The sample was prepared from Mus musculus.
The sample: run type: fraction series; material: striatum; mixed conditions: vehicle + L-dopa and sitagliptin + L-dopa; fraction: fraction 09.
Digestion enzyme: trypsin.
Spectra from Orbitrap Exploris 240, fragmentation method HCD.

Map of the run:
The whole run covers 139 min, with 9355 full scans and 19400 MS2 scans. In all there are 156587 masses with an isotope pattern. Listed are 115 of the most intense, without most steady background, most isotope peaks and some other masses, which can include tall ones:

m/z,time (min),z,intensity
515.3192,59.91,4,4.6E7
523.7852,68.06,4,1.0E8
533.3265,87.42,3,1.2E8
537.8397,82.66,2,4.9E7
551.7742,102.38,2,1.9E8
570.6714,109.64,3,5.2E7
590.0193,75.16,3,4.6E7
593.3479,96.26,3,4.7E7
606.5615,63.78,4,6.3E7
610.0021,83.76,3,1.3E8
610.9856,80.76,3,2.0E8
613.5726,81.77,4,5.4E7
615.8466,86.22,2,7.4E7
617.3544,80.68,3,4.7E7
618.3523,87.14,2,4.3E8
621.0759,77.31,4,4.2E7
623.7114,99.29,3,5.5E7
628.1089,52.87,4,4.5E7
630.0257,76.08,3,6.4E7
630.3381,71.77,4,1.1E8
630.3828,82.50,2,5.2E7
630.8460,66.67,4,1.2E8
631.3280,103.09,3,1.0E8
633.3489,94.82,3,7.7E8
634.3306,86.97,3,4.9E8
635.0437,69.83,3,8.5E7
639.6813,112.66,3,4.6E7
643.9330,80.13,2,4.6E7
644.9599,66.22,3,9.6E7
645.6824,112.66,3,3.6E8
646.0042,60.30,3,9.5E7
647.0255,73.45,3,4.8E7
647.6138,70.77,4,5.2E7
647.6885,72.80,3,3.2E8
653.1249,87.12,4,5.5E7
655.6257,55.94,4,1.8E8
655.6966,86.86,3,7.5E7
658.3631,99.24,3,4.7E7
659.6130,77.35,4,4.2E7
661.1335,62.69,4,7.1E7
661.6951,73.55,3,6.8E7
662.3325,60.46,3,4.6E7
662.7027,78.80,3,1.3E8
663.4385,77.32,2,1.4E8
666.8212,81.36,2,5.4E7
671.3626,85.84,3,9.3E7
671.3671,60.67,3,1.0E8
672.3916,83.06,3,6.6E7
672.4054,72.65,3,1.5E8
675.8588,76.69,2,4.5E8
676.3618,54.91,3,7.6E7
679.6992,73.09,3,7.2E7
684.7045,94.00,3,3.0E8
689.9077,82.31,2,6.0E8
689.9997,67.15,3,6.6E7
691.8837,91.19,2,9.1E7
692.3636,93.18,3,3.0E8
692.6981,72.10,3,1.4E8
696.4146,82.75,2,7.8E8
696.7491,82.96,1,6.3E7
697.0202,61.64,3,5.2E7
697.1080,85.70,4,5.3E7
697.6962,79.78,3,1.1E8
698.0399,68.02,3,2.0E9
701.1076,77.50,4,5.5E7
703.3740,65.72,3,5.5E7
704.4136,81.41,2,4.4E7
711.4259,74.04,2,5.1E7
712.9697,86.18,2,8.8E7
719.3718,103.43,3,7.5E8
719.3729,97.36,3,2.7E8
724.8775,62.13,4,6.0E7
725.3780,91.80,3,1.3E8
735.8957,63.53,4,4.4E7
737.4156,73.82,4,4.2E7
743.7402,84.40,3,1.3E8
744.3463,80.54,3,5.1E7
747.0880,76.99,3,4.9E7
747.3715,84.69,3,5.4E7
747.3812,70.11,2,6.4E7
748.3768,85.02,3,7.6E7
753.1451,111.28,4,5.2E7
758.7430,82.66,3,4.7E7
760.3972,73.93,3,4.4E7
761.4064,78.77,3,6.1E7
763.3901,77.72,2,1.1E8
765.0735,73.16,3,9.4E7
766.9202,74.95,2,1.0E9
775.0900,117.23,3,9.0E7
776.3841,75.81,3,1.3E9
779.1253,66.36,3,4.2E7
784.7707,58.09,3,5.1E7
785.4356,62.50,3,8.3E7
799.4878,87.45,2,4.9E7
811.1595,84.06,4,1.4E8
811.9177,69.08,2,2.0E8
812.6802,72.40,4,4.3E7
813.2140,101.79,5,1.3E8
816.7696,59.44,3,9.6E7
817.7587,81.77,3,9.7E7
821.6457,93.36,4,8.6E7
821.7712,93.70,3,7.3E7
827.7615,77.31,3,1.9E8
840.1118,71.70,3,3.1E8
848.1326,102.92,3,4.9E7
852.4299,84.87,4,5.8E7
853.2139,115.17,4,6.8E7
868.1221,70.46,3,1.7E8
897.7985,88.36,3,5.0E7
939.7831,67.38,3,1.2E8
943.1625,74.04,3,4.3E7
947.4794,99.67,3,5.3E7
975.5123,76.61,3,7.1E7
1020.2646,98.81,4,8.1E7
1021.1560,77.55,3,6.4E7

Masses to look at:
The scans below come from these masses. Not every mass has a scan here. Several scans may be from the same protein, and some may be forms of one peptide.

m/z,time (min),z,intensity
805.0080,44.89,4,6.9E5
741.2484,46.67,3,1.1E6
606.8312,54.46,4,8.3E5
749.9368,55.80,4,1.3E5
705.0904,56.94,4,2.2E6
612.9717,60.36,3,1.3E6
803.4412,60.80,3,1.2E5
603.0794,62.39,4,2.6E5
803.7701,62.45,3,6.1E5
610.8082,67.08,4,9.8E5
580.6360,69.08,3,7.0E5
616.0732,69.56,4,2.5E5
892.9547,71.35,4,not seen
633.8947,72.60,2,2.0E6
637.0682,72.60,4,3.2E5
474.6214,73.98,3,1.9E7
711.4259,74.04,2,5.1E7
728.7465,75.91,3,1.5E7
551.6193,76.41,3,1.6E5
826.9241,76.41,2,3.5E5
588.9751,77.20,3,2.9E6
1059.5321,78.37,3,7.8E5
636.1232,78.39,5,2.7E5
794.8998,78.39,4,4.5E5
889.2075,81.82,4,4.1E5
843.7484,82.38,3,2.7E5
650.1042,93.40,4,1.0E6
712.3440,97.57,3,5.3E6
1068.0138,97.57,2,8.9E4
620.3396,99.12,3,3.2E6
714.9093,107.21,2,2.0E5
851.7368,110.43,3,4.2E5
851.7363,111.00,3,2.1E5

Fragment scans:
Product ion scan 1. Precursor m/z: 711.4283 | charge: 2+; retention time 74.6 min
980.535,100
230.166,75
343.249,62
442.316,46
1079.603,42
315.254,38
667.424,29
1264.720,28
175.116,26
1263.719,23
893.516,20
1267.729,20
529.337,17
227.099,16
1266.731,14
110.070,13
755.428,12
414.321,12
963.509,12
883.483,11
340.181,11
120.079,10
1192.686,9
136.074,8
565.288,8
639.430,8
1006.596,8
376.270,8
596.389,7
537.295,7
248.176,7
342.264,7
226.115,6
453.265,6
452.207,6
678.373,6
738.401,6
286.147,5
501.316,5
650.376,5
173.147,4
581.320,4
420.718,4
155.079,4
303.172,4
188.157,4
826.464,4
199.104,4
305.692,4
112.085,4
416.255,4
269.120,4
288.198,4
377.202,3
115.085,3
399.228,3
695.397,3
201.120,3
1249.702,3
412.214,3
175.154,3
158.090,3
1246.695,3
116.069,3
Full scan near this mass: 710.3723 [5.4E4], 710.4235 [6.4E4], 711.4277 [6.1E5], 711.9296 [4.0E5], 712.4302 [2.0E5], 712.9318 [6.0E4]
Interpreted peaks:
112.085  imm R-NH3
155.079  internal-PG
158.090  y1-NH3
175.116  y1
199.104  internal-PE-CO
226.115  internal-PGA
227.099  internal-PE
230.166  intact tag
286.147  y2-NH3
303.172  y2
315.254  a1
340.181  internal-PEL
343.249  b1
399.228  y3-NH3
414.321  a2
416.255  y3
442.316  b2
452.207  internal-PGAPE
453.265  internal-PELL
529.337  y4
565.288  internal-PGAPEL
581.320  internal-PELLQ
596.389  b4
639.430  a5
667.424  b5
738.401  y6-NH3
755.428  y6
826.464  y7
883.483  y8
893.516  b7
963.509  y9-NH3
980.535  y9
1006.596  b8
1079.603  y10
Proposed peptide: (+229.16)-IVPGAPELLQR
Estimated probability: 99%
Source protein: Chronophin (Pdxp, P60487)

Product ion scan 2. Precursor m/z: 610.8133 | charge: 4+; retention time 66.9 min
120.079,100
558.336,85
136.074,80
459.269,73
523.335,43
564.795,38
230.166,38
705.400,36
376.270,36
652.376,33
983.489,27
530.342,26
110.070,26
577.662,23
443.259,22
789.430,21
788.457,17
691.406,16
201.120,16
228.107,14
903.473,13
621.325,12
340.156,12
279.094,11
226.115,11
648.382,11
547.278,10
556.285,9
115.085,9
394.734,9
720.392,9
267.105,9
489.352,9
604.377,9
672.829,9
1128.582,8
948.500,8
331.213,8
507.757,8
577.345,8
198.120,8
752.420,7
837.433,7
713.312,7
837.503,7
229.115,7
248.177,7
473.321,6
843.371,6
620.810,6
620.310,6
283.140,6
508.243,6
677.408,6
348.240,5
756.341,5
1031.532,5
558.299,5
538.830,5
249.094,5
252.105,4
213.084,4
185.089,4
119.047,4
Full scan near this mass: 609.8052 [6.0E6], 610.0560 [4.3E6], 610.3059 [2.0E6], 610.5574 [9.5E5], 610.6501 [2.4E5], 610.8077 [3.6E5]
Interpreted peaks:
110.070  imm H
120.079  imm F
136.074  imm Y
198.120  internal-PQ-CO
201.120  internal-IS
226.115  internal-PQ
229.115  internal-DI
230.166  intact tag
249.094  internal-HE-H2O
252.105  internal-NH
267.105  internal-HE
279.094  internal-YD
331.213  b1
340.156  internal-PQN
376.270  y1
459.269  b2
507.757  y6-NH3 2+
523.335  y2
530.342  a3
556.285  y7-NH3 2+
558.336  b3
564.795  y7 2+
620.310  y8-H2O 2+
620.810  y8-H2O 2+ M+1
652.376  y3
672.829  y9 2+
677.408  a4
705.400  b4
789.430  y4
903.473  y5
983.489  b6
1031.532  y6
1128.582  y7
Proposed peptide: (+229.16)-TQVFYDISEPQNHEFK(+229.16)
Estimated probability: 99%
Source protein: Protein FAM151B (Fam151b, D3YUE4)

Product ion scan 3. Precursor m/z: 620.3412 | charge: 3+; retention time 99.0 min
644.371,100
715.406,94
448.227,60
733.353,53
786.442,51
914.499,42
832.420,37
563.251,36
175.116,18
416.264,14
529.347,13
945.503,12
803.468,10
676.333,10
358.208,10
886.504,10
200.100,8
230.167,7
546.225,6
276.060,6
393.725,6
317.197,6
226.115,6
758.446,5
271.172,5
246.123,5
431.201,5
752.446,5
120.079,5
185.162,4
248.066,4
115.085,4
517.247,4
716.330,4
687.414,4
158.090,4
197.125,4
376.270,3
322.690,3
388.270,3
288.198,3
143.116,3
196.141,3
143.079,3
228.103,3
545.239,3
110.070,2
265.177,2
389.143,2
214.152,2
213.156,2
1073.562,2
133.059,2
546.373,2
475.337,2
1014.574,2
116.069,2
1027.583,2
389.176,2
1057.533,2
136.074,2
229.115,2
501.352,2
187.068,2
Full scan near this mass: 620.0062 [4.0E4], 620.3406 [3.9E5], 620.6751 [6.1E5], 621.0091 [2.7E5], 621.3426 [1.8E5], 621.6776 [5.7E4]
Interpreted peaks:
115.085  internal-AA-CO
143.079  internal-AA
158.090  y1-NH3
175.116  y1
185.162  internal-VL-CO
187.068  internal-DA
200.100  internal-AQ
213.156  internal-VL
229.115  internal-LD
230.167  intact tag
248.066  internal-N(+0.98)C(+57.02)-CO
271.172  y2-NH3
276.060  internal-N(+0.98)C(+57.02)
288.198  y2
317.197  b1
388.270  a2
389.143  internal-LN(+0.98)C(+57.02)
416.264  b2
431.201  y3-NH3
448.227  y3
501.352  a3
529.347  b3
545.239  y4-H2O
546.225  y4-NH3
563.251  y4
644.371  b4
676.333  y5
687.414  a5
715.406  b5
716.330  y6-NH3
733.353  y6
758.446  a6
786.442  b6
832.420  y7
886.504  a7
914.499  b7
945.503  y8
1027.583  b8
1073.562  y9
Proposed peptide: (+229.16)-SVLDAAQIVGLN(+0.98)C(+57.02)LR
Estimated probability: 99%
Source protein: Heat shock protein 105 kDa (Hsph1, Q61699)

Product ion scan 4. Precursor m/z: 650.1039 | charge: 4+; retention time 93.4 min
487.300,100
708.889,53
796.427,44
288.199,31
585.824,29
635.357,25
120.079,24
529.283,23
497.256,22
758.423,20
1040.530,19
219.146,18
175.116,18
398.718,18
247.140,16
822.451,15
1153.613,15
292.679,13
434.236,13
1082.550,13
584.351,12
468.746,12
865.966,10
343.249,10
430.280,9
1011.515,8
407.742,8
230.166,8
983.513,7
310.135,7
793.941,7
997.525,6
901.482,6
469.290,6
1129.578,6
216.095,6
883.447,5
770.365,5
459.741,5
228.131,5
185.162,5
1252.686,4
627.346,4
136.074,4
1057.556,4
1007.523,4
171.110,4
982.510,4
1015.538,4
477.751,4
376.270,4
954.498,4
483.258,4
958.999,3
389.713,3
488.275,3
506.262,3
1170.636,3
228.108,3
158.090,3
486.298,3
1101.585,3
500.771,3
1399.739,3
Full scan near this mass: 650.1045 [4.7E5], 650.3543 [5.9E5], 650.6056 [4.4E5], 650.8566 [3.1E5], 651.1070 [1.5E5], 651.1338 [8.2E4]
Interpreted peaks:
120.079  imm F
158.090  y1-NH3
171.110  internal-AV
175.116  y1
216.095  internal-ASG
219.146  internal-VF-CO
228.131  internal-GAV
230.166  intact tag
247.140  internal-VF
288.199  y2
310.135  internal-PPD
343.249  b1
407.742  y7 2+
430.280  b2
469.290  b3-H2O
487.300  b3
488.275  y4
500.771  y9 2+
529.283  y10 2+
584.351  b4
585.824  y11 2+
627.346  y5-NH3
635.357  y12 2+
708.889  y13 2+
758.423  y14 2+
793.941  y15 2+
796.427  b6
822.451  y16 2+
865.966  y17 2+
901.482  y18 2+
954.498  b8
958.999  y19 2+
983.513  y9-NH3
1007.523  y20 2+
1011.515  b9
1040.530  y10-NH3
1057.556  y10
1082.550  b10
1153.613  y11-NH3
1170.636  y11
1252.686  y12-NH3
1399.739  y13-NH3
Proposed peptide: (+229.16)-LSGPPDASGAVFVLGGEGLRAELR
Estimated probability: 99%
Source protein: Chronophin (Pdxp, P60487)

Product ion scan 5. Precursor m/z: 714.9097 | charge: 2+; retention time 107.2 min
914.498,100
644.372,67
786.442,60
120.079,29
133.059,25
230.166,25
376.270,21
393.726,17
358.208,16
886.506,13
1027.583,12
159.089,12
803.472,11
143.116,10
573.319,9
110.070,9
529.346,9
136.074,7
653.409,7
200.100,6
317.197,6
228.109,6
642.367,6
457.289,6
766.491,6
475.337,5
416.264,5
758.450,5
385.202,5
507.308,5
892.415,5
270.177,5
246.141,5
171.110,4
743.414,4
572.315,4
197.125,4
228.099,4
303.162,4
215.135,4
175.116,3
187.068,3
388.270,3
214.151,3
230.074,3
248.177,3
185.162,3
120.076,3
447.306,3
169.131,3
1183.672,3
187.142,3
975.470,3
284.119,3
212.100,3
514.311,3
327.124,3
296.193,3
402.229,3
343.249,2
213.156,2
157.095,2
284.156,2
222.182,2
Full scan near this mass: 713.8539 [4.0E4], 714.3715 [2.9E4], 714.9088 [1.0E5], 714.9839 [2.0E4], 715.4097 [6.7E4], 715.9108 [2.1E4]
Relative to scan 3, the neutral mass is about 430.20 Da lighter. The peaks in common include scan 3's b1, b2, b3, b4, b6, b7 and b8. Moved by the same mass: that scan's y4 to 133.059 (y1 here), y5 to 246.141 (y2 here), y6 to 303.162 (y3 here), y7 to 402.229 (y4 here).
Interpreted peaks:
133.059  y1
143.116  internal-GL-CO
157.095  internal-VG
171.110  internal-GL
185.162  internal-VL-CO
187.068  internal-DA
200.100  internal-AQ
213.156  internal-VL
230.166  intact tag
246.141  y2
270.177  internal-IVG
303.162  y3
317.197  b1
385.202  y4-NH3
388.270  a2
402.229  y4
416.264  b2
529.346  b3
644.372  b4
758.450  a6
786.442  b6
886.506  a7
914.498  b7
1027.583  b8
1183.672  b10
Proposed peptide: (+229.16)-SVLDAAQIVGLN
Estimated probability: 99%
Source protein: Heat shock protein 105 kDa (Hsph1, Q61699)

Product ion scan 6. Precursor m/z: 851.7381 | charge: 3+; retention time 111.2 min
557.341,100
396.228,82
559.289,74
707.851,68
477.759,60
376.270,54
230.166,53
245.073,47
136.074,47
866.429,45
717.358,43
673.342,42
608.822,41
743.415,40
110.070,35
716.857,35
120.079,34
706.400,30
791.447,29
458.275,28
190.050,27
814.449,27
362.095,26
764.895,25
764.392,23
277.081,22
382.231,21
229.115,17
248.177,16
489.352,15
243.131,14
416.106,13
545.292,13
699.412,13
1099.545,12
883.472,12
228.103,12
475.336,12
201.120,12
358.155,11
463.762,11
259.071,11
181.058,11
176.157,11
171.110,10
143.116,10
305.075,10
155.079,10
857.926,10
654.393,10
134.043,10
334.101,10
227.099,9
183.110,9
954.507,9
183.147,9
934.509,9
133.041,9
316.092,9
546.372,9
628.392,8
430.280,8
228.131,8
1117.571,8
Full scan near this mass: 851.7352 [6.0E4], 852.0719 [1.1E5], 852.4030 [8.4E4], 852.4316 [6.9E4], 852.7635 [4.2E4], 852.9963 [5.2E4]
Interpreted peaks:
110.070  imm H
134.043  y1
136.074  imm Y
143.116  internal-GL-CO
171.110  internal-GL
183.110  internal-SI-H2O
201.120  internal-SI
229.115  internal-VE
230.166  intact tag
243.131  internal-LE
245.073  y2-H2O
259.071  internal-M(+15.99)E-H2O
277.081  internal-M(+15.99)E
316.092  internal-M(+15.99)EG-H2O
334.101  internal-M(+15.99)EG
358.155  y3-H2O
396.228  b5 2+
430.280  a2
458.275  b2
477.759  b6 2+
557.341  b3
559.289  b7 2+
608.822  b8 2+
654.393  b4
673.342  b9 2+
707.851  b10-H2O 2+
716.857  b10 2+
717.358  b10 2+ M+1
764.392  b11-H2O 2+
764.895  b11-H2O 2+ M+1
791.447  b5
866.429  b13 2+
954.507  b6
1117.571  b7
Proposed peptide: (+229.16)-DLVPHYYVESIADLM(+15.99)EGLED
Estimated probability: 99%
Source protein: Chronophin (Pdxp, P60487)

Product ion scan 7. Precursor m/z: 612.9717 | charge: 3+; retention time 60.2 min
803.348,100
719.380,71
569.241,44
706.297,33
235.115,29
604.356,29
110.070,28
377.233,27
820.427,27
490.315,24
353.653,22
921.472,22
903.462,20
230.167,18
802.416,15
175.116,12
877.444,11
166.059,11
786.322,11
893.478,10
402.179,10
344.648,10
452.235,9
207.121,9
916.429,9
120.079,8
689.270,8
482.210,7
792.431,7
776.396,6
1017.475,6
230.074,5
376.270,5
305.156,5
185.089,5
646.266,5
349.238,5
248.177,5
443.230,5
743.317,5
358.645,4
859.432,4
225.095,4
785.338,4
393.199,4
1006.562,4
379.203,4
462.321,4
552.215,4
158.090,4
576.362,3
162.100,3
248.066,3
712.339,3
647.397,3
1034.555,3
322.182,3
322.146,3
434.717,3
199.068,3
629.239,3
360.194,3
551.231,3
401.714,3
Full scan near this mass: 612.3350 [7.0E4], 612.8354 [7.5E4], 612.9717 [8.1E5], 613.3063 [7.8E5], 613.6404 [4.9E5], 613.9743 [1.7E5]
Interpreted peaks:
110.070  imm H
120.079  imm F
158.090  y1-NH3
175.116  y1
207.121  internal-PH-CO
225.095  internal-HS
230.074  internal-ND
230.167  intact tag
235.115  internal-PH
248.066  internal-SC(+57.02)
305.156  y2-NH3
322.146  internal-PHS
322.182  y2
344.648  y5-H2O 2+
349.238  a1
353.653  y5 2+
377.233  b1
402.179  y6 2+
462.321  a2
482.210  y3
490.315  b2
551.231  y4-H2O
552.215  y4-NH3
569.241  y4
576.362  a3
604.356  b3
629.239  internal-PHSC(+57.02)F
689.270  y5-NH3
706.297  y5
719.380  b4
785.338  y6-H2O
786.322  y6-NH3
792.431  a5
802.416  b5-H2O
803.348  y6
820.427  b5
893.478  a6
903.462  b6-H2O
916.429  y7
921.472  b6
1006.562  a7
1017.475  y8
1034.555  b7
Proposed peptide: (+229.16)-FLNDTTLPHSC(+57.02)FR
Estimated probability: 99%
Source protein: Unconventional myosin-Ib (Myo1b, P46735)

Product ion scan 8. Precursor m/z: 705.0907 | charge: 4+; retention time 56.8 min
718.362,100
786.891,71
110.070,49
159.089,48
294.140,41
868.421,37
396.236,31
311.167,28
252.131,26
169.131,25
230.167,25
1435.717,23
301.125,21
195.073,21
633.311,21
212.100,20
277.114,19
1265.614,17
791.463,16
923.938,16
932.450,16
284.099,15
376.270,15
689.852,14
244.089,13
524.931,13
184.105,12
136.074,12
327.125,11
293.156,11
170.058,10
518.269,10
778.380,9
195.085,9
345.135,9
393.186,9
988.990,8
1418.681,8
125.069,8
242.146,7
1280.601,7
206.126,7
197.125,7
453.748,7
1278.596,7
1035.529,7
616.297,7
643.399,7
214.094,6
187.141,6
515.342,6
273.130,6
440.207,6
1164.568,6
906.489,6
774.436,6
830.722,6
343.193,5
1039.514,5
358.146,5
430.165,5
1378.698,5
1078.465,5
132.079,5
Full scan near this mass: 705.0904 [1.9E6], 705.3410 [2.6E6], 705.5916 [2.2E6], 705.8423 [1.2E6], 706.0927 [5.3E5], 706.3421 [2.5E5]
Interpreted peaks:
110.070  imm H
136.074  imm Y
159.089  imm W
169.131  internal-PV-CO
184.105  a2
195.073  b2-NH3
195.085  internal-HG
197.125  internal-PV
212.100  b2
230.167  intact tag
242.146  internal-LQ
244.089  internal-NE
273.130  internal-WN-CO
293.156  b3-H2O
294.140  b3-NH3
301.125  internal-WN
311.167  b3
327.125  internal-NET-H2O
343.193  internal-TLQ
345.135  internal-NET
358.146  internal-YHG
376.270  y1
396.236  y4 2+
430.165  internal-WNE
453.748  y5 2+
515.342  y2-NH3
518.269  y6 2+
524.931  y11 3+
633.311  y8 2+
643.399  y3-NH3
689.852  y9 2+
718.362  y10 2+
774.436  y4-NH3
778.380  y11-NH3 2+
786.891  y11 2+
791.463  y4
868.421  y12 2+
906.489  y5
923.938  y13-NH3 2+
932.450  y13 2+
988.990  y14 2+
1035.529  y6
1039.514  y15 2+
1164.568  y7
1265.614  y8
1378.698  y9
1418.681  y10-NH3
1435.717  y10
Proposed peptide: NPVWNETLQYHGITEEDMQRK(+229.16)
Estimated probability: 99%
Source protein: Rabphilin-3A (Rph3a, P47708)

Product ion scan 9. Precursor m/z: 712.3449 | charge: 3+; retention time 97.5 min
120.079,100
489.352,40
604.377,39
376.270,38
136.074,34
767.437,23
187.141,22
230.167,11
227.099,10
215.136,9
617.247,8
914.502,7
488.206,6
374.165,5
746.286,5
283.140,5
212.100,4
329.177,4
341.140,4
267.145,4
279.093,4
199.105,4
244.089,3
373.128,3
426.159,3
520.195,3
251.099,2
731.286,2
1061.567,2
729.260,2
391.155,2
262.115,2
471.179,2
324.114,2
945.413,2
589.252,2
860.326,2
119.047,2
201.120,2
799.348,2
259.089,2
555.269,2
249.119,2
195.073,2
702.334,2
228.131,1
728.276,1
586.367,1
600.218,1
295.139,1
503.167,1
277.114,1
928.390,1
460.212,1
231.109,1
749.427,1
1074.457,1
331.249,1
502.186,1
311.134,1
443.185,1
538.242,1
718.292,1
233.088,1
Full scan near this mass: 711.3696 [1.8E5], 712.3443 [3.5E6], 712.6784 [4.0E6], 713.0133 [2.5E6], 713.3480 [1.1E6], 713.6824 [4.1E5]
Interpreted peaks:
120.079  imm F
136.074  imm Y
187.141  a2
199.105  internal-PE-CO
212.100  internal-NP
215.136  b2
227.099  internal-PE
228.131  internal-LN
230.167  intact tag
244.089  internal-NE
249.119  internal-EF-CO
251.099  internal-YD-CO
259.089  internal-EE
262.115  internal-FN
267.145  internal-FF-CO
277.114  internal-EF
279.093  internal-YD
283.140  internal-FY-CO
295.139  internal-FF
311.134  internal-FY
329.177  b3
341.140  internal-NPE
373.128  internal-NEE
374.165  internal-PEF
376.270  y1
391.155  internal-EFN
426.159  internal-FYD
488.206  internal-NPEF
489.352  y2
520.195  internal-EFNE
538.242  b5-NH3
555.269  b5
586.367  y3-H2O
604.377  y3
617.247  internal-PEFNE
702.334  b6
746.286  internal-PEFNEE
749.427  y4-H2O
767.437  y4
799.348  b7-NH3
914.502  y5
928.390  b8-NH3
945.413  b8
1061.567  y6
1074.457  b9
Proposed peptide: TLNPEFNEEFFYDIK(+229.16)
Estimated probability: 99%
Source protein: Rabphilin-3A (Rph3a, P47708)

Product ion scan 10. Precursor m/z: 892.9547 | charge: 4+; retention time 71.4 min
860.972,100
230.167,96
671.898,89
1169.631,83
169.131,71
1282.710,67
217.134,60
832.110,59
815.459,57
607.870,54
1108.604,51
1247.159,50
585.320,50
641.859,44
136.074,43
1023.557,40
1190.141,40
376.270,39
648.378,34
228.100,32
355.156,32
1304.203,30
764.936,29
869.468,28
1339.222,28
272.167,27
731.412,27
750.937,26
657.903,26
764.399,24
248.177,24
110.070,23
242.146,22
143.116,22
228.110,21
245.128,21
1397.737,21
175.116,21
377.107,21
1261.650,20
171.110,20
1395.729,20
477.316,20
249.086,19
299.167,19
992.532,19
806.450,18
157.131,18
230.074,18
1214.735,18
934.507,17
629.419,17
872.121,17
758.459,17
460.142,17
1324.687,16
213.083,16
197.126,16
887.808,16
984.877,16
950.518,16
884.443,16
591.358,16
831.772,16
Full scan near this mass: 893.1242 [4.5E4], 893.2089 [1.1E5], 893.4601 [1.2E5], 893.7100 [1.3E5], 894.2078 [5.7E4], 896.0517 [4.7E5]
Interpreted peaks:
136.074  imm Y
175.116  y1
217.134  a2
230.167  intact tag
242.146  internal-AVA
245.128  b2
272.167  y2
299.167  internal-ALN
377.107  internal-NDM(+15.99)
585.320  y8 2+
629.419  y3
641.859  y9 2+
758.459  y4
764.399  internal-YK(+229.16)QD
831.772  y17 3+
869.468  y18 3+
1023.557  y13 2+
1108.604  y15 2+
1169.631  y8
1190.141  y16 2+
1247.159  y17 2+
1282.710  y9
1339.222  y19 2+
1397.737  y10
Proposed peptide: LMNDM(+15.99)TAVALNYGIYK(+229.16)QDLPNAEEK(+229.16)PR
Estimated probability: 95%
Source protein: Heat shock protein 105 kDa (Hsph1, Q61699)

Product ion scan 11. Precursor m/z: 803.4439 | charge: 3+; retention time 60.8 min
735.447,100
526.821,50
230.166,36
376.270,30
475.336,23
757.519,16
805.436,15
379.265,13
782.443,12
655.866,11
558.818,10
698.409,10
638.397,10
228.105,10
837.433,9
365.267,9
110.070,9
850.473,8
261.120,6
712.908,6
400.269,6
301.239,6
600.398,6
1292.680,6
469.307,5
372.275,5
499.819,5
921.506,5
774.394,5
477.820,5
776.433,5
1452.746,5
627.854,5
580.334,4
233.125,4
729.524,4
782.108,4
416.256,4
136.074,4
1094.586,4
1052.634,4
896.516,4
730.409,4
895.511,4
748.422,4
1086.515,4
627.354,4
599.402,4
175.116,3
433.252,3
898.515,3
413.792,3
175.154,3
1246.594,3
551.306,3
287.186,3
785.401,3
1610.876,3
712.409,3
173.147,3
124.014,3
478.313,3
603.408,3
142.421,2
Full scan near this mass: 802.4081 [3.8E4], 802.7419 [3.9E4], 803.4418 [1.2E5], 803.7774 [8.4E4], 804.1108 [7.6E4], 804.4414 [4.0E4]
Interpreted peaks:
136.074  imm Y
230.166  intact tag
233.125  internal-PY-CO
261.120  internal-PY
287.186  b1
372.275  a2
376.270  y1
379.265  b3 2+
400.269  b2
475.336  y2
558.818  b6 2+
638.397  y3
729.524  a3
735.447  y4
757.519  b3
782.108  p-CH4SO 3+
837.433  b12 2+
850.473  y5
921.506  y6
1052.634  b6-CH4SO
1292.680  y10
Proposed peptide: (+229.16)-GLK(+229.16)PM(+15.99)DSNGLADPYVK(+229.16)
Estimated probability: 99%
Source protein: Rabphilin-3A (Rph3a, P47708)

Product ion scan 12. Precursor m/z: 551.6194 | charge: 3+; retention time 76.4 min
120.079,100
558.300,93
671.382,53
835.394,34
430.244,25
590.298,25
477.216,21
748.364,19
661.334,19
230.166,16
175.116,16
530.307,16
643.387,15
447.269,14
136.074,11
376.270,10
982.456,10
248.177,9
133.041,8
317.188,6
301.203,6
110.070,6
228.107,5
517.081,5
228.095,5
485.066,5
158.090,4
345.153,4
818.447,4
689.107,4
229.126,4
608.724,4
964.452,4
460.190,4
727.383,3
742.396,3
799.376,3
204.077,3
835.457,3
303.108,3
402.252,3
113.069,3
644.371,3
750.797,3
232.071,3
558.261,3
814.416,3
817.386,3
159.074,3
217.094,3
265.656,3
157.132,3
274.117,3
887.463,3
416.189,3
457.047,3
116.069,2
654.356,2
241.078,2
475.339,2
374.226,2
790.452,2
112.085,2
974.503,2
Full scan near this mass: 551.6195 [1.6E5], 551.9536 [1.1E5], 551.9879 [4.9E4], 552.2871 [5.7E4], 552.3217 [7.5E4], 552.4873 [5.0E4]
Interpreted peaks:
112.085  imm R-NH3
120.079  imm F
133.041  imm C(cam)
158.090  y1-NH3
159.074  internal-SA
175.116  y1
204.077  internal-C(+57.02)A-CO
229.126  y2-NH3
230.166  intact tag
232.071  internal-C(+57.02)A
274.117  internal-LC(+57.02)
301.203  b1
303.108  internal-C(+57.02)AA
317.188  y3
345.153  internal-ALC(+57.02)
402.252  a2
416.189  internal-ALC(+57.02)A
430.244  b2
460.190  y4-NH3
477.216  y4
530.307  a3
558.300  b3
590.298  y5
643.387  a4
654.356  b4-NH3
661.334  y6
671.382  b4
748.364  y7
790.452  a5
817.386  y8-H2O
818.447  b5
835.394  y8
887.463  b6-H2O
964.452  y9-H2O
974.503  b7-H2O
982.456  y9
Proposed peptide: (+229.16)-AEQLFSSALC(+57.02)AAR
Estimated probability: 99%
Source protein: Chronophin (Pdxp, P60487)

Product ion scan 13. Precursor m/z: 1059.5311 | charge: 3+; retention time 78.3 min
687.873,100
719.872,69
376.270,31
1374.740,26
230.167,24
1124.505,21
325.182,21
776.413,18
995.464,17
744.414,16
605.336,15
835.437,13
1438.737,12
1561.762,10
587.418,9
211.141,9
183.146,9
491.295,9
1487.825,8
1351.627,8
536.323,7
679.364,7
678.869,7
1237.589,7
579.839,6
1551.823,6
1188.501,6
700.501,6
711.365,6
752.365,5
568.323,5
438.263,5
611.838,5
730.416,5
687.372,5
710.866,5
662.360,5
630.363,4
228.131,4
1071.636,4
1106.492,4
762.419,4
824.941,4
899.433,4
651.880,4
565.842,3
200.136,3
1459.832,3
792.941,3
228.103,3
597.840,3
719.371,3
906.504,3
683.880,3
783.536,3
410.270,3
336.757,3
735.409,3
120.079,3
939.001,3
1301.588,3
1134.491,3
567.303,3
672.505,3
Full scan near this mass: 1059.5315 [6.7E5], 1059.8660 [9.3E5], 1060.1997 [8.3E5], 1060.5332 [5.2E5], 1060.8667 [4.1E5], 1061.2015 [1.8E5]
Interpreted peaks:
120.079  imm F
230.167  intact tag
325.182  internal-PLN
376.270  y1
438.263  internal-LPLN
491.295  y2
567.303  internal-PLNIE
568.323  b6 2+
587.418  b1
605.336  y3
611.838  b7 2+
662.360  b8 2+
672.505  a2
700.501  b2
710.866  b9-H2O 2+
711.365  b9-NH3 2+
719.872  b9 2+
752.365  y4
776.413  b10 2+
783.536  b3-CH4SO
824.941  b11 2+
835.437  y5-CH4SO
899.433  y5
995.464  y6-CH4SO
1071.636  b6-CH4SO
1124.505  y7-CH4SO
1188.501  y7
1237.589  y8-CH4SO
1301.588  y8
1351.627  y9-CH4SO
1374.740  b9-CH4SO
1438.737  b9
1487.825  b10-CH4SO
1551.823  b10
1561.762  y11-CH4SO
Proposed peptide: (+229.16)-K(+229.16)LM(+15.99)SSNSTDLPLNIEC(+57.02)FM(+15.99)NDK(+229.16)
Estimated probability: 99%
Source protein: Heat shock protein 105 kDa (Hsph1, Q61699)

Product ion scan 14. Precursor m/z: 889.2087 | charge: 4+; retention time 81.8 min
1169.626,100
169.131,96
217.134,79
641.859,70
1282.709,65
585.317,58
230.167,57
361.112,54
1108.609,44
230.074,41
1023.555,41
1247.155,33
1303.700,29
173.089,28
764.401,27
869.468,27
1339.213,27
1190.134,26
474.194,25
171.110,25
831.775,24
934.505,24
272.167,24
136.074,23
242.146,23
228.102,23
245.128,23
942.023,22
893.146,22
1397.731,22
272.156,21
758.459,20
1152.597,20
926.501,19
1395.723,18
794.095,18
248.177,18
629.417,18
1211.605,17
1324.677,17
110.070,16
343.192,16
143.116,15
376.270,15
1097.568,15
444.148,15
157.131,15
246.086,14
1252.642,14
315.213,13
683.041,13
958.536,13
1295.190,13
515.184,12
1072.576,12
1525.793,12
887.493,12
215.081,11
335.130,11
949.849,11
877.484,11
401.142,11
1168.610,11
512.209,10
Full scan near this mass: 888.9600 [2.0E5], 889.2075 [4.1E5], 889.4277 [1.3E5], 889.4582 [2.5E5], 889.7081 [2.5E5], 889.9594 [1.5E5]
Relative to scan 10, this peptide measures about 14.98 Da lighter. Recurring here: scan 10's y10, y13 2+, y15 2+, y16 2+, y17 2+, y17 3+, y18 3+ and y19 2+.
Interpreted peaks:
136.074  imm Y
143.116  internal-AV-CO
171.110  internal-AV
173.089  internal-TA
230.167  intact tag
242.146  internal-AVA
272.156  internal-TAV
272.167  y2
315.213  y3 2+
335.130  internal-NYG
343.192  internal-TAVA
585.317  y8 2+
629.417  y3
641.859  y9 2+
758.459  y4
764.401  internal-YK(+229.16)QD
831.775  y17 3+
869.468  y18 3+
887.493  y5
893.146  y19 3+
942.023  y12 2+
949.849  y21 3+
958.536  y6
1023.555  y13 2+
1072.576  y7
1108.609  y15 2+
1152.597  y8-NH3
1169.626  y8
1190.134  y16 2+
1247.155  y17 2+
1282.709  y9
1295.190  y18-NH3 2+
1303.700  y18 2+
1339.213  y19 2+
1397.731  y10
1525.793  y11
Proposed peptide: (+229.16)-NDM(+15.99)TAVALNYGIYK(+229.16)QDLPNAEEK(+229.16)PR
Estimated probability: 90%
Source protein: Heat shock protein 105 kDa (Hsph1, Q61699)

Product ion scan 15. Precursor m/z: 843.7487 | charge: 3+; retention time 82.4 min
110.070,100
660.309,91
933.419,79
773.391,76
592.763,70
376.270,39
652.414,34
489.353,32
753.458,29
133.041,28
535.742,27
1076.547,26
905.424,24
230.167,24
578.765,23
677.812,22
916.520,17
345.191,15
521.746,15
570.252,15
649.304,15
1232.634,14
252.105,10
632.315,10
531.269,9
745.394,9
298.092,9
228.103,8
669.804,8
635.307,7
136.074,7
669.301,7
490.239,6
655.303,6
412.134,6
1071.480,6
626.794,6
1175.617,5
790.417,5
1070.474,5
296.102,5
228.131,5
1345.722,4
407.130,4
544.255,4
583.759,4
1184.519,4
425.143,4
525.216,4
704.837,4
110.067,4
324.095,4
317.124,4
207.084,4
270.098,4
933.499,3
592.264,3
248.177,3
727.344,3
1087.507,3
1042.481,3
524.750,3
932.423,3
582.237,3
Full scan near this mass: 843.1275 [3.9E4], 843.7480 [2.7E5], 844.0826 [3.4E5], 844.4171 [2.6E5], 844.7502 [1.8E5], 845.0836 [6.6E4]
Interpreted peaks:
110.070  imm H
133.041  imm C(cam)
136.074  imm Y
228.131  internal-NL
230.167  intact tag
252.105  internal-HN
270.098  internal-C(+57.02)H-CO
296.102  internal-C(+57.02)Y-CO
298.092  internal-C(+57.02)H
317.124  internal-GVC(+57.02)
324.095  internal-C(+57.02)Y
345.191  b1
376.270  y1
407.130  internal-C(+57.02)YT-H2O
412.134  internal-C(+57.02)HN
425.143  internal-C(+57.02)YT
489.353  y2
525.216  internal-IC(+57.02)HN
531.269  b2
535.742  b6 2+
583.759  b7-H2O 2+
592.763  b7 2+
632.315  a3
649.304  b8 2+
652.414  y3
660.309  b3
669.301  b9-NH3 2+
669.804  b9-NH3 2+ M+1
677.812  b9 2+
727.344  b10 2+
745.394  a4
753.458  y4
773.391  b4
905.424  a5
916.520  y5
933.419  b5
1042.481  a6
1070.474  b6
1071.480  b6 M+1
1076.547  y6
1175.617  y7
1184.519  b7
1232.634  y8
1345.722  y9
Proposed peptide: (+229.16)-DWEIC(+57.02)HNLGVC(+57.02)YTYLK(+229.16)
Estimated probability: 99%
Source protein: BBSome complex member BBS4 (Bbs4, Q8C1Z7)

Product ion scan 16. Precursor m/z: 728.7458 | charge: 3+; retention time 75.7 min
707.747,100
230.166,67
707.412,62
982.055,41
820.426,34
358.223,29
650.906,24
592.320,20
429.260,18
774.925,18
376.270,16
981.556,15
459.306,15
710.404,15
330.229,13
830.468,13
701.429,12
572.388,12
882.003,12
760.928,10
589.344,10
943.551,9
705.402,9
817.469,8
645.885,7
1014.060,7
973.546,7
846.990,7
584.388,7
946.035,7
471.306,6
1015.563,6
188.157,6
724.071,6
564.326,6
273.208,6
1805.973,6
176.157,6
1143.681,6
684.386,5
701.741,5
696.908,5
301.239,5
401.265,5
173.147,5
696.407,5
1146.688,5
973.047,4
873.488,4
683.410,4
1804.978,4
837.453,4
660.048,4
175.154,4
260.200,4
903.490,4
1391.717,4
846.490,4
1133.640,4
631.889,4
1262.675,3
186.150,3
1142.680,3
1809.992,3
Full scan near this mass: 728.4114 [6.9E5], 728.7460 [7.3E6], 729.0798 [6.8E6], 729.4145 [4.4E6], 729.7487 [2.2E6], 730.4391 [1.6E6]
Interpreted peaks:
230.166  intact tag
330.229  a1
358.223  b1
376.270  y1
401.265  a2
429.260  b2
459.306  y2-CH4SO
564.326  a3
572.388  y3-CH4SO
589.344  b6 2+
592.320  b3
645.885  b7 2+
701.429  y4-CH4SO
705.402  b4
707.412  p-CH4SO 3+
707.747  p-CH4SO 3+ M+1
710.404  b8 2+
774.925  b9 2+
820.426  b5
830.468  y5-CH4SO
943.551  y6-CH4SO
1809.992  y11-NH3
Proposed peptide: (+229.16)-QAYIDK(+229.16)LEELM(+15.99)K(+229.16)
Estimated probability: 99%
Source protein: Heat shock protein 105 kDa (Hsph1, Q61699)

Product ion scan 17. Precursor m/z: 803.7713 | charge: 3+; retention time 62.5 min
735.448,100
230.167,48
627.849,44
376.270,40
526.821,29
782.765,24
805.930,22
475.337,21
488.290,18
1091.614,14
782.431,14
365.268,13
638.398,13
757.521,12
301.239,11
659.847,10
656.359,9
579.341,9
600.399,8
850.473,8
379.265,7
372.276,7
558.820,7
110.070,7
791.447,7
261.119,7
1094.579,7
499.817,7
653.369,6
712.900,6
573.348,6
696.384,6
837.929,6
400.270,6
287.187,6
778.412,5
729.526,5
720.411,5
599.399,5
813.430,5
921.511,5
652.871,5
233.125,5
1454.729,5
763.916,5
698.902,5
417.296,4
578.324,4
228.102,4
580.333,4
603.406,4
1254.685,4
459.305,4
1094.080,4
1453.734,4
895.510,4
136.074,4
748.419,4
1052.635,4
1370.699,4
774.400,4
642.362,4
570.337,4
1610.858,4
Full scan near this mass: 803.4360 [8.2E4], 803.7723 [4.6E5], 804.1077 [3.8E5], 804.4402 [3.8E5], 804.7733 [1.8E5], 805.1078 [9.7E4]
Against scan 11, this peptide measures about 0.98 Da heavier. The peaks in common include that scan's b3 2+, b6 2+, y1, y2, y3, y4, y5 and y6. Moved by the same mass, divided by the ion's charge: scan 11's b12 2+ to 837.929.
Interpreted peaks:
136.074  imm Y
230.167  intact tag
287.187  b1
372.276  a2
376.270  y1
379.265  b3 2+
400.270  b2
475.337  y2
558.820  b6 2+
638.398  y3
659.847  b8 2+
729.526  a3
735.448  y4
757.521  b3
837.929  b12 2+
850.473  y5
921.511  y6
1052.635  b6-CH4SO
1091.614  y8
1254.685  b8-CH4SO
1610.858  b12-CH4SO
Proposed peptide: (+229.16)-GLK(+229.16)PM(+15.99)DSN(+0.98)GLADPYVK(+229.16)
Estimated probability: 95%
Source protein: Rabphilin-3A (Rph3a, P47708)

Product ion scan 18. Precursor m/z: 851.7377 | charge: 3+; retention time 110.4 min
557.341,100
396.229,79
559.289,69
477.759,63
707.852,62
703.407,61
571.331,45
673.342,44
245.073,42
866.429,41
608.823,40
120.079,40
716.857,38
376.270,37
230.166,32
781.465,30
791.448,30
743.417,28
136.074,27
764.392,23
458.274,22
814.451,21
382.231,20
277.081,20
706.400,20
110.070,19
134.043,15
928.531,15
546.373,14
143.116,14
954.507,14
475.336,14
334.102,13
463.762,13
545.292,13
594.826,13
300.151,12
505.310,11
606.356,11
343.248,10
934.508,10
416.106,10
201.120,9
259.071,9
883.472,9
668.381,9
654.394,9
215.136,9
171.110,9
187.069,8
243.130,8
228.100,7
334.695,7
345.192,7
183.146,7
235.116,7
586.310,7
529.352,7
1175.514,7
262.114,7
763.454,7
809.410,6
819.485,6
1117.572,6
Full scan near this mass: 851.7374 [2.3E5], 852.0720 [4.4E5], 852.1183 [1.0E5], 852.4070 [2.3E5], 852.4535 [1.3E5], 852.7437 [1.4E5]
The same precursor as scan 6. The peaks in common include scan 6's b6 2+, b7, b7 2+, b8 2+, b9 2+, b10 2+, b13 2+ and y1.
Interpreted peaks:
110.070  imm H
134.043  y1
136.074  imm Y
143.116  internal-GL-CO
171.110  internal-GL
187.069  internal-AD
201.120  internal-SI
215.136  internal-LE-CO
230.166  intact tag
235.116  internal-PH
243.130  internal-LE
245.073  y2-H2O
259.071  internal-M(+15.99)E-H2O
277.081  internal-M(+15.99)E
300.151  internal-IAD
334.102  internal-M(+15.99)EG
345.192  b1
396.229  b5 2+
458.274  b2
477.759  b6 2+
529.352  a3
557.341  b3
559.289  b7 2+
608.823  b8 2+
654.394  b4
673.342  b9 2+
707.852  b10-H2O 2+
716.857  b10 2+
763.454  a5
764.392  b11-H2O 2+
791.448  b5
866.429  b13 2+
954.507  b6
1117.572  b7
Proposed peptide: (+229.16)-DLVPHYYVESIADLM(+15.99)EGLED
Estimated probability: 99%
Source protein: Chronophin (Pdxp, P60487)

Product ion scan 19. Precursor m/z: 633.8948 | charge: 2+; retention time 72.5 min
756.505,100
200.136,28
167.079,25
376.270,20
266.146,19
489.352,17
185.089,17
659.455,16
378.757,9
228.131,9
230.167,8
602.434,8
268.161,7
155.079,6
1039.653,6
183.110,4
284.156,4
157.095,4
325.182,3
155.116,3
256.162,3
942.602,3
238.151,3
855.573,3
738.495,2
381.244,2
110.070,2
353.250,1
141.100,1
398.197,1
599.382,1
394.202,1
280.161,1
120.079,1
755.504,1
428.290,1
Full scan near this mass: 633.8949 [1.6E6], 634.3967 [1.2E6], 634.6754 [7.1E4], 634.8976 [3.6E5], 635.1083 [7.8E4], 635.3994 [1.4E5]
Interpreted peaks:
155.079  internal-PG
157.095  internal-PS-CO
167.079  internal-PS-H2O
185.089  internal-PS
200.136  a2
228.131  b2
230.167  intact tag
266.146  internal-PSV-H2O
268.161  internal-PGL
284.156  internal-PSV
325.182  b3
376.270  y1
378.757  y5 2+
381.244  internal-PGLL
394.202  b4-H2O
428.290  y6 2+
489.352  y2
602.434  y3
659.455  y4
756.505  y5
855.573  y6
942.602  y7
1039.653  y8
Proposed peptide: NLPSVPGLLK(+229.16)
Estimated probability: 99%
Source protein: Amine oxidase [flavin-containing] A (Maoa, Q64133)

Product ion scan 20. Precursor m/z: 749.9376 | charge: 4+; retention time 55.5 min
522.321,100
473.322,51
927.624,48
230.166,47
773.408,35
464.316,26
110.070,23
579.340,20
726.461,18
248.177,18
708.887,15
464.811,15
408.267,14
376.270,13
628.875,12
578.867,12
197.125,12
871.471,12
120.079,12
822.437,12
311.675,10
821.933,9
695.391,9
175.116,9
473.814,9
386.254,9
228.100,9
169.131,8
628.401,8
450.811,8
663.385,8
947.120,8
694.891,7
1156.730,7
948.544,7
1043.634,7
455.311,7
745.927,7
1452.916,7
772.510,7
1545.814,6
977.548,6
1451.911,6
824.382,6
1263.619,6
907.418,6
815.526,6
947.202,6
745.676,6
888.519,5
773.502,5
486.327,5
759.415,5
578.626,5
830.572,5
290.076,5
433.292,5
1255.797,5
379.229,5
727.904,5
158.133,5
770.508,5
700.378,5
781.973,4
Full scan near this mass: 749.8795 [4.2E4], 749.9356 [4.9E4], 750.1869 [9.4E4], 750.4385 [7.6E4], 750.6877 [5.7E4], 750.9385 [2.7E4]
Interpreted peaks:
169.131  internal-PV-CO
197.125  internal-PV
230.166  intact tag
290.076  internal-C(+57.02)E
376.270  y1
408.267  b3 2+
455.311  y2-H2O
464.316  y4 2+
464.811  b4 2+
473.322  y2
522.321  b5 2+
578.867  y6 2+
579.340  b6 2+
628.401  y7 2+
628.875  b7 2+
700.378  b8-NH3 2+
708.887  b8 2+
726.461  y9 2+
745.676  p-NH3 4+
745.927  p-NH3 4+ M+1
773.408  b9 2+
781.973  y10-H2O 2+
815.526  b3
821.933  b10 2+
822.437  b10 2+ M+1
830.572  y3
871.471  b11 2+
927.624  y4
977.548  y13 2+
1043.634  b5
1156.730  y6
1255.797  y7
1451.911  y9
1452.916  y9 M+1
1545.814  b9
Proposed peptide: (+229.16)-VK(+229.16)ELN(+0.98)NVC(+57.02)EPVVTQPK(+229.16)PK(+229.16)
Estimated probability: 99%
Source protein: Heat shock protein 105 kDa (Hsph1, Q61699)

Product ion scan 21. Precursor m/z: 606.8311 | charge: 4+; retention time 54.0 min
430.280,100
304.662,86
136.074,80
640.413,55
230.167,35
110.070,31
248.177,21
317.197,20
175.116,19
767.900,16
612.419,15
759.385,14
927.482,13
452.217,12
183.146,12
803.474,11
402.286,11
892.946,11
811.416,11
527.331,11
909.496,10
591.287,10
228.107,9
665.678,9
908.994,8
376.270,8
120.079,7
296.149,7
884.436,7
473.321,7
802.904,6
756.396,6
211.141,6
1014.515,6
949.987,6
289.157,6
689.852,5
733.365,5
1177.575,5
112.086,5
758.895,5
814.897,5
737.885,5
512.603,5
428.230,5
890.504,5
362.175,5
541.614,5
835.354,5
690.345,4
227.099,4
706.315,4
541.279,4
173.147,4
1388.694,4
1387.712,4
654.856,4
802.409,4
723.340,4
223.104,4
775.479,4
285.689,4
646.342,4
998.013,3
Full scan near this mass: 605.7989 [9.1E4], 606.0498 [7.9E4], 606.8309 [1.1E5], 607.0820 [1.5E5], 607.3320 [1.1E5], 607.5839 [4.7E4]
Interpreted peaks:
112.086  imm R-NH3
136.074  imm Y
175.116  y1
183.146  internal-LP-CO
211.141  internal-LP
227.099  internal-PE
230.167  intact tag
289.157  y2
296.149  y4-NH3 2+
304.662  y4 2+
317.197  b1
362.175  y5 2+
402.286  a2
428.230  y3-NH3
430.280  b2
527.331  b3
541.279  y11 3+
541.614  y11 3+ M+1
591.287  y4-NH3
612.419  a4
640.413  b4
646.342  y8-NH3 2+
654.856  y8 2+
665.678  y14 3+
706.315  y5-NH3
723.340  y5
758.895  y10-H2O 2+
759.385  y10-NH3 2+
767.900  y10 2+
775.479  a5
802.409  y11-H2O 2+
802.904  y11-NH3 2+
803.474  b5
811.416  y11 2+
835.354  y6-NH3
884.436  y12-NH3 2+
890.504  b6
892.946  y12 2+
908.994  b12 2+
909.496  b12 2+ M+1
927.482  internal-PEK(+229.16)VED
998.013  y14 2+
Proposed peptide: (+229.16)-SLPIYSPEK(+229.16)VEDYRNR
Estimated probability: 99%
Source protein: Unconventional myosin-Ib (Myo1b, P46735)

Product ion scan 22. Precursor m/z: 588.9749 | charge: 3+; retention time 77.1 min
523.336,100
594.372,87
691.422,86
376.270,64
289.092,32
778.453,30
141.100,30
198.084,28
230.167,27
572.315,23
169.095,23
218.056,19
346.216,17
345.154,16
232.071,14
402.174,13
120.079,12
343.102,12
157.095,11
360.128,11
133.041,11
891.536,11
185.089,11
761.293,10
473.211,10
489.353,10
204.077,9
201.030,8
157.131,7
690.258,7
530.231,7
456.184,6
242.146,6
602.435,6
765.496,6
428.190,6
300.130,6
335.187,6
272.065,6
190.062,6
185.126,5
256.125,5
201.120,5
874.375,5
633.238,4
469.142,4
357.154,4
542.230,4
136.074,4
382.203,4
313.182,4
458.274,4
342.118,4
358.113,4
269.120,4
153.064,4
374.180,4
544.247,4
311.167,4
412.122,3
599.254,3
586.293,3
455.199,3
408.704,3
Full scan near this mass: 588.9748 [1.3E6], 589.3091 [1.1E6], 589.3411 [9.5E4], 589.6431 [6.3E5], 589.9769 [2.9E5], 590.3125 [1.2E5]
Interpreted peaks:
120.079  imm F
133.041  imm C(cam)
141.100  internal-PA-CO
157.095  internal-SP-CO
157.131  internal-AL-CO
169.095  internal-PA
185.089  internal-SP
185.126  internal-AL
190.062  a2
201.120  internal-LS
204.077  internal-C(+57.02)A-CO
218.056  b2
230.167  intact tag
232.071  internal-C(+57.02)A
242.146  internal-LQ
256.125  internal-SPA
289.092  b3
313.182  internal-ALQ
345.154  internal-C(+57.02)AL
346.216  y4 2+
360.128  internal-QC(+57.02)A
374.180  a4
376.270  y1
402.174  b4
473.211  internal-C(+57.02)ALQ
523.336  y2
530.231  b5
594.372  y3
690.258  b6
691.422  y4
761.293  b7
778.453  y5
874.375  b8
891.536  y6
Proposed peptide: GC(+57.02)ALQC(+57.02)AILSPAFK(+229.16)
Estimated probability: 99%
Source protein: Heat shock protein 105 kDa (Hsph1, Q61699) (or a close relative)

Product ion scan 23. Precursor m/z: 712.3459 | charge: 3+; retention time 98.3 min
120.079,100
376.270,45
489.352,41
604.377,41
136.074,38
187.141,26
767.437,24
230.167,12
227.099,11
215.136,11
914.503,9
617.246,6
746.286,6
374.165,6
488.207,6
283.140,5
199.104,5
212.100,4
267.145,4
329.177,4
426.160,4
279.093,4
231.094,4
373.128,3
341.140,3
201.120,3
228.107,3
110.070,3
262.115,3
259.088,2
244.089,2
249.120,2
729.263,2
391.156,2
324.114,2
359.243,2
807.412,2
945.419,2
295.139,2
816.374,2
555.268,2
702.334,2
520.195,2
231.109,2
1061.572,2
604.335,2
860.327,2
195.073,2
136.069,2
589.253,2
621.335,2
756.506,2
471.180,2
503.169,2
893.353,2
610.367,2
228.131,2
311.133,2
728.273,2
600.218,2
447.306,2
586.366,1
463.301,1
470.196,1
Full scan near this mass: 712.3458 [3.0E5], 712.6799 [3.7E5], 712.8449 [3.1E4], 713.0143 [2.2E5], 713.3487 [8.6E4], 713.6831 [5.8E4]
Same precursor as scan 9. The peaks in common include that scan's b6, b8, y1, y2, y3, y4, y5 and y6.
Interpreted peaks:
120.079  imm F
136.074  imm Y
187.141  a2
199.104  internal-PE-CO
212.100  internal-NP
215.136  b2
227.099  internal-PE
228.131  internal-LN
230.167  intact tag
231.094  internal-EE-CO
244.089  internal-NE
259.088  internal-EE
262.115  internal-FN
267.145  internal-FF-CO
279.093  internal-YD
283.140  internal-FY-CO
295.139  internal-FF
311.133  internal-FY
329.177  b3
341.140  internal-NPE
359.243  y1-NH3
373.128  internal-NEE
374.165  internal-PEF
376.270  y1
391.156  internal-EFN
426.160  internal-FYD
488.207  internal-NPEF
489.352  y2
520.195  internal-EFNE
555.268  b5
586.366  y3-H2O
604.377  y3
617.246  internal-PEFNE
702.334  b6
746.286  internal-PEFNEE
767.437  y4
816.374  b7
914.503  y5
945.419  b8
1061.572  y6
Proposed peptide: TLNPEFNEEFFYDIK(+229.16)
Estimated probability: 99%
Source protein: Rabphilin-3A (Rph3a, P47708)

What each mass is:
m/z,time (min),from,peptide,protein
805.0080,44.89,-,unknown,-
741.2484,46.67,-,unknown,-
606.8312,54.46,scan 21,(+229.16)-SLPIYSPEK(+229.16)VEDYRNR,Myo1b
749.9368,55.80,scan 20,(+229.16)-VK(+229.16)ELN(+0.98)NVC(+57.02)EPVVTQPK(+229.16)PK(+229.16),Hsph1
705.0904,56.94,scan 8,NPVWNETLQYHGITEEDMQRK(+229.16),Rph3a
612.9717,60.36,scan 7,(+229.16)-FLNDTTLPHSC(+57.02)FR,Myo1b
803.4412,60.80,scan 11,(+229.16)-GLK(+229.16)PM(+15.99)DSNGLADPYVK(+229.16),Rph3a
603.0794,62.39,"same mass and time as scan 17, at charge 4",(+229.16)-GLK(+229.16)PM(+15.99)DSN(+0.98)GLADPYVK(+229.16),Rph3a
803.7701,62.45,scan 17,(+229.16)-GLK(+229.16)PM(+15.99)DSN(+0.98)GLADPYVK(+229.16),Rph3a
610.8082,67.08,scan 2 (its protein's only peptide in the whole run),(+229.16)-TQVFYDISEPQNHEFK(+229.16),Fam151b (rests on one peptide)
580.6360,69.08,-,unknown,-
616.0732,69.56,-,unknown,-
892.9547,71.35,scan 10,LMNDM(+15.99)TAVALNYGIYK(+229.16)QDLPNAEEK(+229.16)PR,Hsph1
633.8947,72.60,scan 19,NLPSVPGLLK(+229.16),Maoa
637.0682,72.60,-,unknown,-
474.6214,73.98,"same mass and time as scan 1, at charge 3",(+229.16)-IVPGAPELLQR,Pdxp
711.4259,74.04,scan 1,(+229.16)-IVPGAPELLQR,Pdxp
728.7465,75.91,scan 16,(+229.16)-QAYIDK(+229.16)LEELM(+15.99)K(+229.16),Hsph1
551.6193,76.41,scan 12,(+229.16)-AEQLFSSALC(+57.02)AAR,Pdxp
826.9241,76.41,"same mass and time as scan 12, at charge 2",(+229.16)-AEQLFSSALC(+57.02)AAR,Pdxp
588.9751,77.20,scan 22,GC(+57.02)ALQC(+57.02)AILSPAFK(+229.16),Hsph1 (or a close relative)
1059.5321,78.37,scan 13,(+229.16)-K(+229.16)LM(+15.99)SSNSTDLPLNIEC(+57.02)FM(+15.99)NDK(+229.16),Hsph1
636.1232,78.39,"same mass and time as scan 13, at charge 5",(+229.16)-K(+229.16)LM(+15.99)SSNSTDLPLNIEC(+57.02)FM(+15.99)NDK(+229.16),Hsph1
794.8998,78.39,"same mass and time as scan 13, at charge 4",(+229.16)-K(+229.16)LM(+15.99)SSNSTDLPLNIEC(+57.02)FM(+15.99)NDK(+229.16),Hsph1
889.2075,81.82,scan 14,(+229.16)-NDM(+15.99)TAVALNYGIYK(+229.16)QDLPNAEEK(+229.16)PR,Hsph1
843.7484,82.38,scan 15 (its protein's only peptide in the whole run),(+229.16)-DWEIC(+57.02)HNLGVC(+57.02)YTYLK(+229.16),Bbs4 (rests on one peptide)
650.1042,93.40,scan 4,(+229.16)-LSGPPDASGAVFVLGGEGLRAELR,Pdxp
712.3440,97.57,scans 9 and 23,TLNPEFNEEFFYDIK(+229.16),Rph3a
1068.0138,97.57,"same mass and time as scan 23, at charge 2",TLNPEFNEEFFYDIK(+229.16),Rph3a
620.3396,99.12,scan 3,(+229.16)-SVLDAAQIVGLN(+0.98)C(+57.02)LR,Hsph1
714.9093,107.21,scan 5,(+229.16)-SVLDAAQIVGLN,Hsph1
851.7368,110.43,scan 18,(+229.16)-DLVPHYYVESIADLM(+15.99)EGLED,Pdxp
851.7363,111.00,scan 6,(+229.16)-DLVPHYYVESIADLM(+15.99)EGLED,Pdxp

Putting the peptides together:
- Scans 1, 4, 6, 12 and 18: 4 peptides of Chronophin (Pdxp, P60487). These scans cover residues 36-46, 82-94, 100-123 and 273-292 of its 292 residues.
- Scans 3, 5, 10, 13, 14, 16, 20 and 22: 8 peptides of Heat shock protein 105 kDa (Hsph1, Q61699). These scans cover residues 155-196, 275-295, 375-388, 687-698 and 790-807 of its 858 residues. 1 of the peptides could also come from a close relative.
- Scans 7 and 21: 2 peptides of Unconventional myosin-Ib (Myo1b, P46735). These scans cover residues 60-75 and 499-511 of its 1107 residues.
- Scans 8, 9, 11, 17 and 23: 3 peptides of Rabphilin-3A (Rph3a, P47708). These scans cover residues 405-420, 443-463 and 599-613 of its 681 residues.